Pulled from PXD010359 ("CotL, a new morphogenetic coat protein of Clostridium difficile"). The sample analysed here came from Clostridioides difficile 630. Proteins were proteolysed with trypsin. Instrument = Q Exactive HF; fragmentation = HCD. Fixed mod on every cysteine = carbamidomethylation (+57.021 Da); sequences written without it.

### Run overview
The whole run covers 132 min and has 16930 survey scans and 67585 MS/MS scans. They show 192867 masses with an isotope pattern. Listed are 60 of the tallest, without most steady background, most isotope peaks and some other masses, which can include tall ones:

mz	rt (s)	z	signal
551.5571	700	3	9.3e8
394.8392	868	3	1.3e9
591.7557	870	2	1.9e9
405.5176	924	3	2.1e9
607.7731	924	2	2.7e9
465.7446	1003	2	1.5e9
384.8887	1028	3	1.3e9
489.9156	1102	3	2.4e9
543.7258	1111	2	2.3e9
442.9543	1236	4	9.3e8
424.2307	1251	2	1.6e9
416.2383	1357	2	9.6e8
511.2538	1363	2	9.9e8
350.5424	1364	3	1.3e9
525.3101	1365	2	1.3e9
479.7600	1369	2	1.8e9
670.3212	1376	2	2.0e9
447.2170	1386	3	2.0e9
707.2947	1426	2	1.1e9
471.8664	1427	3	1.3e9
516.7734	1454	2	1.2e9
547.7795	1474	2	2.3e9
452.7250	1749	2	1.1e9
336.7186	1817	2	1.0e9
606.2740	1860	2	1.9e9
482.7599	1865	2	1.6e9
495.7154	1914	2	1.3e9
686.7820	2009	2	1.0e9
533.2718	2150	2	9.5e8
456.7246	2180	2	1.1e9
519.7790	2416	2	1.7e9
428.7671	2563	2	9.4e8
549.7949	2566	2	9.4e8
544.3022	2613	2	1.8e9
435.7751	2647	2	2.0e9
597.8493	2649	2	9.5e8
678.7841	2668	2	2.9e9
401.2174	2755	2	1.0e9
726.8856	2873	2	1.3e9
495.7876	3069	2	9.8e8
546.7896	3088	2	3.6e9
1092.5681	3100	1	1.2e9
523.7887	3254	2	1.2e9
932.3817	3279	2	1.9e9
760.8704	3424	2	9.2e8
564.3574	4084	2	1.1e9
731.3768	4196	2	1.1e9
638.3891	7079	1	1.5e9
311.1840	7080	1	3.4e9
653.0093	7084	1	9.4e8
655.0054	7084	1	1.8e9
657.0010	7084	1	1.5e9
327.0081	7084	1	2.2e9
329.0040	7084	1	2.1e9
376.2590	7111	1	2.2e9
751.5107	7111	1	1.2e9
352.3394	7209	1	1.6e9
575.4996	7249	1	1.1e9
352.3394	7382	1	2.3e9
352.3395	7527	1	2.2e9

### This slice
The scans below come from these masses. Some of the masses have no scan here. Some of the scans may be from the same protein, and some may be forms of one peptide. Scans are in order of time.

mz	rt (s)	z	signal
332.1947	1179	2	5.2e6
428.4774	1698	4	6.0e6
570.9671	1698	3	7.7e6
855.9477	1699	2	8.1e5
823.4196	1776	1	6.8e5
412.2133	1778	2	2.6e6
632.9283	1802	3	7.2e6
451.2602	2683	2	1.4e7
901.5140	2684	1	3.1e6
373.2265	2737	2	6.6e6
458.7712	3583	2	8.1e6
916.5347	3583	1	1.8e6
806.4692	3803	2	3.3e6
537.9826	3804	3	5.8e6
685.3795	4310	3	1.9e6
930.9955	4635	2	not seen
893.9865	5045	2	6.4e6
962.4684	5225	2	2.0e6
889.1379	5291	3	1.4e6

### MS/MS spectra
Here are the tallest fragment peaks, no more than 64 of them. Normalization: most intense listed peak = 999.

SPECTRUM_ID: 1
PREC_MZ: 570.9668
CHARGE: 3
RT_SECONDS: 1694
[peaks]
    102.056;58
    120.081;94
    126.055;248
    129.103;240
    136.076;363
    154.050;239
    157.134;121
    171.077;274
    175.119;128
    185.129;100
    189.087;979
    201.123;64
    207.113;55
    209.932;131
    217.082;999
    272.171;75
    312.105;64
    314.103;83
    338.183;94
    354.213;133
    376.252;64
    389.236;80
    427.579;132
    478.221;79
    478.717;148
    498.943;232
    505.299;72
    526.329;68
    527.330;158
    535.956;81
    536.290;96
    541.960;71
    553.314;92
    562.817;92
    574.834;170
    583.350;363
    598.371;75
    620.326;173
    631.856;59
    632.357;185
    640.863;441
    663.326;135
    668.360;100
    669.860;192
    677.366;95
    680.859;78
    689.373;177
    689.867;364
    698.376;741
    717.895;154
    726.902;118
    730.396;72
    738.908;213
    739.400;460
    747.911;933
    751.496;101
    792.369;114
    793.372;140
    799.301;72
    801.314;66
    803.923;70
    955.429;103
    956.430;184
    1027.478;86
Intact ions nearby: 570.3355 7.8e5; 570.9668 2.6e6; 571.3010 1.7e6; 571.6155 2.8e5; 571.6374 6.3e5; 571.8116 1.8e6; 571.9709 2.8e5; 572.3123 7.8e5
Candidate peptides:
1. SEVDDNSGRPLLRPR | 99%
Protein: Zinc-binding dehydrogenase (CD630_28430, Q183S7)
Assigned peaks:
| m/z | ion |
|---|---|
| 102.056 | imm(E) |
| 175.119 | y(1) |
| 189.087 | a(2) |
| 217.082 | b(2) |
| 272.171 | y(2) |
| 376.252 | y(6)++ |
| 498.943 | y(13)+++ |
| 526.329 | y(9)++ |
| 541.960 | y(14)+++ |
| 574.834 | y(10)-NH3++ |
| 583.350 | y(10)++ |
| 631.856 | y(11)-H2O++ |
| 632.357 | y(11)-NH3++ |
| 640.863 | y(11)++ |
| 689.373 | y(12)-H2O++ |
| 689.867 | y(12)-NH3++ |
| 698.376 | y(12)++ |
| 738.908 | y(13)-H2O++ |
| 739.400 | y(13)-NH3++ |
| 747.911 | y(13)++ |
| 751.496 | y(6) |
| 803.923 | y(14)-NH3++ |

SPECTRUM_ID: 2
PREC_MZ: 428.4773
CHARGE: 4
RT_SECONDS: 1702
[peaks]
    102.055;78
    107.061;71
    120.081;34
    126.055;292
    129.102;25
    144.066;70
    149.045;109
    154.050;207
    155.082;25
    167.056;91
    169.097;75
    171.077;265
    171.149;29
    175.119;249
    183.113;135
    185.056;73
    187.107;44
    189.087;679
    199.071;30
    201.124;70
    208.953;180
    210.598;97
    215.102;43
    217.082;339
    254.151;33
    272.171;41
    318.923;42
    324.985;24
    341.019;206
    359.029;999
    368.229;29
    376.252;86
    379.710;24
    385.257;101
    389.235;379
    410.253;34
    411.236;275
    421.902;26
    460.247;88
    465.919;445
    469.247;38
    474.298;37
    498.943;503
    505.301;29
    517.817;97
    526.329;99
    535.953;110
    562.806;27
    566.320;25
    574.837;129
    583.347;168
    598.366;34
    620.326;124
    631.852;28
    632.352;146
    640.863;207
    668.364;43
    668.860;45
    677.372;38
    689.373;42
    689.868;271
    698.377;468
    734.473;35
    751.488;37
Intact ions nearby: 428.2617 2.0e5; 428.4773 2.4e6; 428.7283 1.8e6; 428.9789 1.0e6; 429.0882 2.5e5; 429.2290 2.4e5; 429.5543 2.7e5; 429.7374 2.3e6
Same neutral mass as scan 1, at another charge and at about the same time. The peaks in common include that scan's y(2), y(6), y(6)++, y(9)++, y(10)++, y(11)++, y(12)++ and y(13)+++.
Candidate peptides:
1. SEVDDNSGRPLLRPR | 98%
Protein: Zinc-binding dehydrogenase (CD630_28430, Q183S7)
Assigned peaks:
| m/z | ion |
|---|---|
| 102.055 | imm(E) |
| 175.119 | y(1) |
| 187.107 | internal VD-CO |
| 189.087 | a(2) |
| 199.071 | b(2)-H2O |
| 215.102 | internal VD |
| 217.082 | b(2) |
| 272.171 | y(2) |
| 376.252 | y(6)++ |
| 389.235 | y(10)+++ |
| 465.919 | y(12)+++ |
| 474.298 | y(8)-NH3++ |
| 498.943 | y(13)+++ |
| 517.817 | y(9)-NH3++ |
| 526.329 | y(9)++ |
| 574.837 | y(10)-NH3++ |
| 583.347 | y(10)++ |
| 631.852 | y(11)-H2O++ |
| 632.352 | y(11)-NH3++ |
| 640.863 | y(11)++ |
| 689.373 | y(12)-H2O++ |
| 689.868 | y(12)-NH3++ |
| 698.377 | y(12)++ |
| 734.473 | y(6)-NH3 |
| 751.488 | y(6) |

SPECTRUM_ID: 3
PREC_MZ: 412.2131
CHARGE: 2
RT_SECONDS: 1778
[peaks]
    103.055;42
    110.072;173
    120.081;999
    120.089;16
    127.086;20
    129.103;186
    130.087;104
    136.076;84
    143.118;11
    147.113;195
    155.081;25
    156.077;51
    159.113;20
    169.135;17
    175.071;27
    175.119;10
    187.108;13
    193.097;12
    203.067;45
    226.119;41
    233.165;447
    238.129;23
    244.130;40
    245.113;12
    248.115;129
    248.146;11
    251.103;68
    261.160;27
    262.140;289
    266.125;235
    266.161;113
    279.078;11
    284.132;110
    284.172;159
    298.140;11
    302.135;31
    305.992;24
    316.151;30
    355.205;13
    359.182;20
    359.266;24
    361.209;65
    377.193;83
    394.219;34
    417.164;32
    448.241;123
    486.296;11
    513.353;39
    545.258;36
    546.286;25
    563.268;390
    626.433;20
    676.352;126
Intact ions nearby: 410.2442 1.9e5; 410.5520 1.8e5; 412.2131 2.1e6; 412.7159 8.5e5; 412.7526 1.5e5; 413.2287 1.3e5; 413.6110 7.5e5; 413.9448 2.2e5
Candidate peptides:
1. FIDSVDK | 99%
Protein: Zinc-binding dehydrogenase (CD630_28430, Q183S7)
Assigned peaks:
| m/z | ion |
|---|---|
| 120.081 | imm(F) |
| 129.103 | y(1)-H2O |
| 130.087 | y(1)-NH3 |
| 147.113 | y(1) |
| 159.113 | internal SV-CO |
| 175.071 | internal DS-CO |
| 187.108 | internal SV |
| 203.067 | internal DS |
| 233.165 | a(2) |
| 244.130 | y(2)-H2O |
| 245.113 | y(2)-NH3 |
| 261.160 | b(2) |
| 262.140 | y(2) |
| 298.140 | internal IDS-H2O |
| 302.135 | internal DSV |
| 316.151 | internal IDS |
| 361.209 | y(3) |
| 417.164 | internal DSVD |
| 448.241 | y(4) |
| 545.258 | y(5)-H2O |
| 563.268 | y(5) |
| 676.352 | y(6) |

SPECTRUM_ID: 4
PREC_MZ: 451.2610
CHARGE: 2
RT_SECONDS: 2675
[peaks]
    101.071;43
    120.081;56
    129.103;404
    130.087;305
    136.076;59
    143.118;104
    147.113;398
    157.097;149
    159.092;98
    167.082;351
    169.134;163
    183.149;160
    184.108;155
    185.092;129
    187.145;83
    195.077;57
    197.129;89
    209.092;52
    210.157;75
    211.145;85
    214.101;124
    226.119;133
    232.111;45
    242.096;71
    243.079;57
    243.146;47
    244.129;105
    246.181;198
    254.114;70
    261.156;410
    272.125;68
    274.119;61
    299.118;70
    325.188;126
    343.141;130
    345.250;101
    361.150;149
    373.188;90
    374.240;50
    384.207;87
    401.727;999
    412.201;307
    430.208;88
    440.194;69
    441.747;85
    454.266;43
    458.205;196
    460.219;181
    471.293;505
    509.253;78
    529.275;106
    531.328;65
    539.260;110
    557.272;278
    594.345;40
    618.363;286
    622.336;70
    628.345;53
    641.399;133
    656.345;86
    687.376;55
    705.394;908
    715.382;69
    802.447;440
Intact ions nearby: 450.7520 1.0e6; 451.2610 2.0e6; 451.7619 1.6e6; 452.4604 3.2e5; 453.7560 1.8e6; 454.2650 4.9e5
Candidate peptides:
1. VPSSWVVK | 99%
Protein: Zinc-binding dehydrogenase (CD630_28430, Q183S7)
Assigned peaks:
| m/z | ion |
|---|---|
| 129.103 | y(1)-H2O |
| 130.087 | y(1)-NH3 |
| 147.113 | y(1) |
| 157.097 | internal PS-CO |
| 159.092 | imm(W) |
| 167.082 | internal PS-H2O |
| 169.134 | a(2) |
| 185.092 | internal PS |
| 197.129 | b(2) |
| 246.181 | y(2) |
| 254.114 | internal PSS-H2O |
| 272.125 | internal PSS |
| 274.119 | internal SW |
| 343.141 | internal SSW-H2O |
| 345.250 | y(3) |
| 361.150 | internal SSW |
| 373.188 | internal SWV |
| 401.727 | y(7)++ |
| 458.205 | internal PSSW |
| 460.219 | internal SSWV |
| 529.275 | a(5) |
| 531.328 | y(4) |
| 539.260 | b(5)-H2O |
| 557.272 | b(5) |
| 618.363 | y(5) |
| 628.345 | a(6) |
| 656.345 | b(6) |
| 705.394 | y(6) |
| 802.447 | y(7) |

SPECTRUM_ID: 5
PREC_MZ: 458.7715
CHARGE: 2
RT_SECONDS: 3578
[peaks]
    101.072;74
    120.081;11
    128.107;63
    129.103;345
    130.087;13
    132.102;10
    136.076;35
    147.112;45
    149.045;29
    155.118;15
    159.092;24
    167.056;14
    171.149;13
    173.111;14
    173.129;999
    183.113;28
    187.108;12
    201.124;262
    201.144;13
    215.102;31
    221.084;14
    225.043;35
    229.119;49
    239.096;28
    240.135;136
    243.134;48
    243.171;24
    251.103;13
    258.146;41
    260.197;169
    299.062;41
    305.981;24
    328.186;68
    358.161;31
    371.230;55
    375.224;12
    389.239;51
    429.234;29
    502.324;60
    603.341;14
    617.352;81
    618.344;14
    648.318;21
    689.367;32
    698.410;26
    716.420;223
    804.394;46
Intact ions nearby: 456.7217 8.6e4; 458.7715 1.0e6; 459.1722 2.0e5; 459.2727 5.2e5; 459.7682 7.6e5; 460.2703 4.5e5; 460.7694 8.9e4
Candidate peptides:
1. TVVDLEKI | 99%
Protein: Zinc-binding dehydrogenase (CD630_28430, Q183S7)
Assigned peaks:
| m/z | ion |
|---|---|
| 132.102 | y(1) |
| 173.129 | a(2) |
| 183.113 | b(2)-H2O |
| 187.108 | internal VD-CO |
| 201.124 | b(2) |
| 215.102 | internal VD |
| 229.119 | internal DL |
| 240.135 | internal EK-H2O |
| 243.134 | internal LE |
| 243.171 | y(2)-NH3 |
| 258.146 | internal EK |
| 260.197 | y(2) |
| 328.186 | internal VDL |
| 358.161 | internal DLE |
| 371.230 | y(3)-H2O |
| 389.239 | y(3) |
| 502.324 | y(4) |
| 617.352 | y(5) |
| 698.410 | y(6)-H2O |
| 716.420 | y(6) |

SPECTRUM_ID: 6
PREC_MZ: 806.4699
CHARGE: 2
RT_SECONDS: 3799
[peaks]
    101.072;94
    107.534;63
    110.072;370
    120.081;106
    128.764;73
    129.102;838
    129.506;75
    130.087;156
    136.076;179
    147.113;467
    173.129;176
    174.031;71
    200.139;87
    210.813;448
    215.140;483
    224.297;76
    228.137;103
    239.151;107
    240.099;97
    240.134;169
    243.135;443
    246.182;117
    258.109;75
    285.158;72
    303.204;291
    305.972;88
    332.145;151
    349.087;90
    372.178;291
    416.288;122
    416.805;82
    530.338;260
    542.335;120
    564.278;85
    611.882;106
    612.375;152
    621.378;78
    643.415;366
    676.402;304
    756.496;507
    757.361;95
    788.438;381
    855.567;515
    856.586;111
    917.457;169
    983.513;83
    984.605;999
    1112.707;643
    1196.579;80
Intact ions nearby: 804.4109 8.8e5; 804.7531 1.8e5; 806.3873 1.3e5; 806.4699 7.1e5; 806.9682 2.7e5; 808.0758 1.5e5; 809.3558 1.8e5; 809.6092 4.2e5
Candidate peptides:
1. LEEQKEVLLNLGVK | 99%
Protein: Zinc-binding dehydrogenase (CD630_28430, Q183S7)
Assigned peaks:
| m/z | ion |
|---|---|
| 101.072 | imm(Q) |
| 129.102 | y(1)-H2O |
| 130.087 | y(1)-NH3 |
| 147.113 | y(1) |
| 200.139 | internal LN-CO |
| 215.140 | a(2) |
| 228.137 | internal LN |
| 240.099 | internal EQ-H2O |
| 243.135 | b(2) |
| 246.182 | y(2) |
| 258.109 | internal EQ |
| 285.158 | internal NLG |
| 303.204 | y(3) |
| 372.178 | b(3) |
| 416.288 | y(4) |
| 530.338 | y(5) |
| 611.882 | y(11)-H2O++ |
| 612.375 | y(11)-NH3++ |
| 643.415 | y(6) |
| 676.402 | y(12)-H2O++ |
| 756.496 | y(7) |
| 855.567 | y(8) |
| 984.605 | y(9) |
| 1112.707 | y(10) |

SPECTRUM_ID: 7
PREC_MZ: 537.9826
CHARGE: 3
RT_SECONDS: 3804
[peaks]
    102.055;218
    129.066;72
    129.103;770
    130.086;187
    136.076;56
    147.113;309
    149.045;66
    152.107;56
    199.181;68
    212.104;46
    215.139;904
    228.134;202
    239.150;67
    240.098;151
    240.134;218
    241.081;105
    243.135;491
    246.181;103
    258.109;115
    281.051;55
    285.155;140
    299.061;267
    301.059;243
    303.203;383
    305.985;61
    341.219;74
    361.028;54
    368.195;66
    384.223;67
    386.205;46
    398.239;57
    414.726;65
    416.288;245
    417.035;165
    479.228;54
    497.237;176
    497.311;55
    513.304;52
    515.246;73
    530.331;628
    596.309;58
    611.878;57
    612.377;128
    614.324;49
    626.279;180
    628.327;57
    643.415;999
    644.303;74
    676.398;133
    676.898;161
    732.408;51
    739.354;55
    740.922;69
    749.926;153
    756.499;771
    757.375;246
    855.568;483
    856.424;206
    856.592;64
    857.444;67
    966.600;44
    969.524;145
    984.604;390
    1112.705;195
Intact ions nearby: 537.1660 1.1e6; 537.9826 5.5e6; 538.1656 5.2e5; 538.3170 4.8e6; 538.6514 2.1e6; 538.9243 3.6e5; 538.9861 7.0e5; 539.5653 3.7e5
The same neutral mass as scan 6, at another charge and at about the same time. The peaks in common include that scan's y(3), y(4), y(5), y(6), y(7), y(8), y(9) and y(10).
Candidate peptides:
1. LEEQKEVLLNLGVK | 99%
Protein: Zinc-binding dehydrogenase (CD630_28430, Q183S7)
Assigned peaks:
| m/z | ion |
|---|---|
| 102.055 | imm(E) |
| 129.103 | y(1)-H2O |
| 130.086 | y(1)-NH3 |
| 147.113 | y(1) |
| 152.107 | y(3)++ |
| 215.139 | a(2) |
| 228.134 | internal LN |
| 240.098 | internal EQ-H2O |
| 243.135 | b(2) |
| 246.181 | y(2) |
| 258.109 | internal EQ |
| 285.155 | internal NLG |
| 303.203 | y(3) |
| 341.219 | internal LLN |
| 368.195 | internal EQK-H2O |
| 384.223 | internal NLGV |
| 386.205 | internal EQK |
| 398.239 | internal LNLG |
| 416.288 | y(4) |
| 513.304 | y(5)-NH3 |
| 515.246 | internal EEQK |
| 530.331 | y(5) |
| 611.878 | y(11)-H2O++ |
| 612.377 | y(11)-NH3++ |
| 628.327 | b(5) |
| 643.415 | y(6) |
| 676.398 | y(12)-H2O++ |
| 676.898 | y(12)-NH3++ |
| 740.922 | y(13)-H2O++ |
| 749.926 | y(13)++ |
| 756.499 | y(7) |
| 757.375 | b(6) |
| 855.568 | y(8) |
| 966.600 | y(9)-H2O |
| 969.524 | b(8) |
| 984.604 | y(9) |
| 1112.705 | y(10) |

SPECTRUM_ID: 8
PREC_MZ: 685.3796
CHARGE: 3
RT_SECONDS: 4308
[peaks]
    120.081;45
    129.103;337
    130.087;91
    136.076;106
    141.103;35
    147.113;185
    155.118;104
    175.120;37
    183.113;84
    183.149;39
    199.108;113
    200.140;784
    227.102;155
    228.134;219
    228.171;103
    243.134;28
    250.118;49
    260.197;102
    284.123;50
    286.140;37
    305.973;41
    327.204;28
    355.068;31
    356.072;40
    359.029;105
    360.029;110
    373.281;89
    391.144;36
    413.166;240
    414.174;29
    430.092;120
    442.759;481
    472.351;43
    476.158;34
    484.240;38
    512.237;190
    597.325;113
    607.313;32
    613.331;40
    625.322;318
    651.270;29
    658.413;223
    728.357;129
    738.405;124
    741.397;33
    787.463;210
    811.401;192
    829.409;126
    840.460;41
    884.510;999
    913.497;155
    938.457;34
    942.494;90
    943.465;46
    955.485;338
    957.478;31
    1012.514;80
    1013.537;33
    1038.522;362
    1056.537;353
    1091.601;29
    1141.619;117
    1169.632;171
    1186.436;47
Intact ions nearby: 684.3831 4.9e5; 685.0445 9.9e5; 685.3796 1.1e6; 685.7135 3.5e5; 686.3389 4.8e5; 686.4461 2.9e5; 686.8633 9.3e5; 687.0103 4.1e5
Candidate peptides:
1. NIVEREVDTLPEGEVLIK isolated at M+1 | 99%
Protein: Zinc-binding dehydrogenase (CD630_28430, Q183S7)
Assigned peaks:
| m/z | ion |
|---|---|
| 129.103 | y(1)-H2O |
| 130.087 | y(1)-NH3 |
| 147.113 | y(1) |
| 199.108 | internal PE-CO |
| 200.140 | a(2) |
| 227.102 | internal PE |
| 228.134 | b(2) |
| 260.197 | y(2) |
| 284.123 | internal PEG |
| 286.140 | internal GEV |
| 327.204 | b(3) |
| 373.281 | y(3) |
| 413.166 | internal PEGE |
| 442.759 | y(8)++ |
| 472.351 | y(4) |
| 512.237 | internal PEGEV |
| 625.322 | b(11)-NH3++ |
| 658.413 | y(6) |
| 741.397 | b(6) |
| 787.463 | y(7) |
| 840.460 | b(7) |
| 884.510 | y(8) |
| 913.497 | y(16)++ |
| 938.457 | b(8)-NH3 |
| 955.485 | b(8) |
| 1038.522 | b(9)-H2O |
| 1056.537 | b(9) |
| 1141.619 | a(10) |
| 1169.632 | b(10) |

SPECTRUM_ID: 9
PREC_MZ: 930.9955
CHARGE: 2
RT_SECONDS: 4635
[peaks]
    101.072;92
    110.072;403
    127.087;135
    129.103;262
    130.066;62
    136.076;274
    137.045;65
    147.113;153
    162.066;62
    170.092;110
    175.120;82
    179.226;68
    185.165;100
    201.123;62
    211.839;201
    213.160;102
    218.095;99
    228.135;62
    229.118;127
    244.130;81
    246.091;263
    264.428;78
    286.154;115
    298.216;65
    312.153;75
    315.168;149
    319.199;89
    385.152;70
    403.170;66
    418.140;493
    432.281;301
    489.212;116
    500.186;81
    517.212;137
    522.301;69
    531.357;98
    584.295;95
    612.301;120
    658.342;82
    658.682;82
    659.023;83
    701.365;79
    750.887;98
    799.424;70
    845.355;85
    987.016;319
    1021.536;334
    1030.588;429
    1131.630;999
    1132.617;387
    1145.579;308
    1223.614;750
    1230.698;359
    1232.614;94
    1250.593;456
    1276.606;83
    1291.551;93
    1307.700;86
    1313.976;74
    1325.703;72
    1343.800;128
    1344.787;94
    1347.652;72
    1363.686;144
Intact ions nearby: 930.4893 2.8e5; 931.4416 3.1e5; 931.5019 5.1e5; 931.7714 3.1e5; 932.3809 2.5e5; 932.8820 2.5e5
Candidate peptides:
1. NMGDVLVTGGTGGVAVIATK isolated at M+1 | 99%
Protein: Zinc-binding dehydrogenase (CD630_28430, Q183S7)
Assigned peaks:
| m/z | ion |
|---|---|
| 129.103 | y(1)-H2O |
| 147.113 | y(1) |
| 218.095 | a(2) |
| 228.135 | internal GVA |
| 246.091 | b(2) |
| 315.168 | internal VTGG |
| 319.199 | y(3) |
| 418.140 | b(4) |
| 432.281 | y(4) |
| 489.212 | a(5) |
| 500.186 | b(5)-NH3 |
| 517.212 | b(5) |
| 531.357 | y(5) |
| 1030.588 | y(12) |
| 1131.630 | y(13) |
| 1230.698 | y(14) |
| 1343.800 | y(15) |

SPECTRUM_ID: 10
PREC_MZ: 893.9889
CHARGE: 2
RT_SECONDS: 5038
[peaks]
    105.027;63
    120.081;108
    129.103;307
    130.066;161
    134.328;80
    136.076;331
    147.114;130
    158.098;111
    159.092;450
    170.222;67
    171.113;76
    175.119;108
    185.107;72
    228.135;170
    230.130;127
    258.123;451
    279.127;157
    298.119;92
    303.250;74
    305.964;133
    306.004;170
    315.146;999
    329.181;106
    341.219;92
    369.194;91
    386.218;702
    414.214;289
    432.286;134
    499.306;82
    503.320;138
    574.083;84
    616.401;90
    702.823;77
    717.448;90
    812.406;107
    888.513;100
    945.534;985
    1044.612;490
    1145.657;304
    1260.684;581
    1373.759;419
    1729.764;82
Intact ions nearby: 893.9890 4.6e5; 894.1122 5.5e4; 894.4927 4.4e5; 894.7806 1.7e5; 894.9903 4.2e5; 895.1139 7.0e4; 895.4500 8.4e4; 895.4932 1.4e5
Candidate peptides:
1. WAGVIDTVGGNTLATAIK | 99%
Protein: Zinc-binding dehydrogenase (CD630_28430, Q183S7)
Assigned peaks:
| m/z | ion |
|---|---|
| 129.103 | y(1)-H2O |
| 147.114 | y(1) |
| 159.092 | imm(W) |
| 228.135 | internal AGV |
| 230.130 | a(2) |
| 258.123 | b(2) |
| 315.146 | b(3) |
| 329.181 | internal NTL |
| 341.219 | internal AGVI |
| 386.218 | a(4) |
| 414.214 | b(4) |
| 432.286 | y(4) |
| 503.320 | y(5) |
| 616.401 | y(6) |
| 717.448 | y(7) |
| 888.513 | y(9) |
| 945.534 | y(10) |
| 1044.612 | y(11) |
| 1145.657 | y(12) |
| 1260.684 | y(13) |
| 1373.759 | y(14) |

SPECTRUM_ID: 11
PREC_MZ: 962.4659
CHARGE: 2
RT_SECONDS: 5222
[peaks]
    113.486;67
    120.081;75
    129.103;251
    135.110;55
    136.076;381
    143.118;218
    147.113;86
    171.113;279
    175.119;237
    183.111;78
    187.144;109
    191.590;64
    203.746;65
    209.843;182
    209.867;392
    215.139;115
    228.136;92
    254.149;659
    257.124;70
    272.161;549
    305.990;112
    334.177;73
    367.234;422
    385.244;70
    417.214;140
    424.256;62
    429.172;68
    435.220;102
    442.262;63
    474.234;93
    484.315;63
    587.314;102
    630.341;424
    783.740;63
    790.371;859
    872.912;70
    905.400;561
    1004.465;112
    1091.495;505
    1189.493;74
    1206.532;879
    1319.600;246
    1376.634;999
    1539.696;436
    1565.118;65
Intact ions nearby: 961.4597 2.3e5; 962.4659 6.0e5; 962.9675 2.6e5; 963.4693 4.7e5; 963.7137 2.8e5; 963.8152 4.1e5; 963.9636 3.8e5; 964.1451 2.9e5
Candidate peptides:
1. GITLYGIDSVDCPMNLR | 99%
Protein: Zinc-binding dehydrogenase (CD630_28430, Q183S7)
Assigned peaks:
| m/z | ion |
|---|---|
| 136.076 | imm(Y) |
| 143.118 | a(2) |
| 171.113 | b(2) |
| 175.119 | y(1) |
| 187.144 | internal IT-CO |
| 215.139 | internal IT |
| 228.136 | internal NL |
| 254.149 | b(3)-H2O |
| 272.161 | b(3) |
| 334.177 | internal LYG |
| 367.234 | b(4)-H2O |
| 385.244 | b(4) |
| 587.314 | b(6)-H2O |
| 630.341 | y(5) |
| 790.371 | y(6) |
| 905.400 | y(7) |
| 1004.465 | y(8) |
| 1091.495 | y(9) |
| 1189.493 | y(10)-NH3 |
| 1206.532 | y(10) |
| 1319.600 | y(11) |
| 1376.634 | y(12) |
| 1539.696 | y(13) |

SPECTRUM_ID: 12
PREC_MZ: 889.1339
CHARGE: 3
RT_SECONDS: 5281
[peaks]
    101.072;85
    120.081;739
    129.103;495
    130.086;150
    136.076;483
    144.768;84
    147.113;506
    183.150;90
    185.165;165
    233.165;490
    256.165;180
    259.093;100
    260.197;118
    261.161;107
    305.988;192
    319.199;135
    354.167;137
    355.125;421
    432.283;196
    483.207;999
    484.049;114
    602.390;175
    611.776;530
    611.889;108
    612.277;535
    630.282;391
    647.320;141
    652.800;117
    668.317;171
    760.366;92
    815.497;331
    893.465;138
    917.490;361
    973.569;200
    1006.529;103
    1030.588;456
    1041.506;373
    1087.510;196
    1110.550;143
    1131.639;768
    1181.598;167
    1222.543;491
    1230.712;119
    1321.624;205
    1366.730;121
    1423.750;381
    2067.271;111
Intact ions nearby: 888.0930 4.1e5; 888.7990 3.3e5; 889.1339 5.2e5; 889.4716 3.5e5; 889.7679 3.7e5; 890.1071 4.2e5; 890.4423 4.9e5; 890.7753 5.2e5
Candidate peptides:
1. FIDSVDKNMGDVLVTGGTGGVAVIATK isolated at M+1 | 90%
Protein: Zinc-binding dehydrogenase (CD630_28430, Q183S7)
Assigned peaks:
| m/z | ion |
|---|---|
| 120.081 | imm(F) |
| 129.103 | y(1)-H2O |
| 130.086 | y(1)-NH3 |
| 147.113 | y(1) |
| 233.165 | a(2) |
| 261.161 | b(2) |
| 319.199 | y(3) |
| 432.283 | y(4) |
| 602.390 | y(6) |
| 611.776 | b(11)++ |
| 612.277 | b(11)++ iso1 |
| 652.800 | b(12)-NH3++ |
| 815.497 | y(9) |
| 973.569 | y(11) |
| 1030.588 | y(12) |
| 1131.639 | y(13) |
| 1222.543 | b(11) |
| 1230.712 | y(14) |
| 1321.624 | b(12) |

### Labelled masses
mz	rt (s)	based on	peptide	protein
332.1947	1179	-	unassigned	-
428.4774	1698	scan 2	SEVDDNSGRPLLRPR	Zinc-binding dehydrogenase (Q183S7)
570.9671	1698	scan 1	SEVDDNSGRPLLRPR	Zinc-binding dehydrogenase (Q183S7)
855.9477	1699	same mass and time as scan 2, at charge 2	SEVDDNSGRPLLRPR	Zinc-binding dehydrogenase (Q183S7)
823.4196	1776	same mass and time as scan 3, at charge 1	FIDSVDK	Zinc-binding dehydrogenase (Q183S7)
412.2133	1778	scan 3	FIDSVDK	Zinc-binding dehydrogenase (Q183S7)
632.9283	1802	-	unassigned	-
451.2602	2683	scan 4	VPSSWVVK	Zinc-binding dehydrogenase (Q183S7)
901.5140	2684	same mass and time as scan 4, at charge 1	VPSSWVVK	Zinc-binding dehydrogenase (Q183S7)
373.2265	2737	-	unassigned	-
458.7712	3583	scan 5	TVVDLEKI	Zinc-binding dehydrogenase (Q183S7)
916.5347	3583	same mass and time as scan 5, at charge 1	TVVDLEKI	Zinc-binding dehydrogenase (Q183S7)
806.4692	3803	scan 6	LEEQKEVLLNLGVK	Zinc-binding dehydrogenase (Q183S7)
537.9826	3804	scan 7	LEEQKEVLLNLGVK	Zinc-binding dehydrogenase (Q183S7)
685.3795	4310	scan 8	NIVEREVDTLPEGEVLIK isolated at M+1	Zinc-binding dehydrogenase (Q183S7)
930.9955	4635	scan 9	NMGDVLVTGGTGGVAVIATK isolated at M+1	Zinc-binding dehydrogenase (Q183S7)
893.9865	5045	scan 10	WAGVIDTVGGNTLATAIK	Zinc-binding dehydrogenase (Q183S7)
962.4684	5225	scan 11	GITLYGIDSVDCPMNLR	Zinc-binding dehydrogenase (Q183S7)
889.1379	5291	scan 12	FIDSVDKNMGDVLVTGGTGGVAVIATK isolated at M+1	Zinc-binding dehydrogenase (Q183S7)

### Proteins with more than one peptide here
- Scans 1, 2, 3, 4, 5, 6, 7, 8, 9, 10, 11 and 12: 10 peptides of Zinc-binding dehydrogenase (CD630_28430, Q183S7). These scans cover residues 20-37, 108-115, 142-168, 184-197, 203-235, 265-281 and 325-332 of its 332 residues.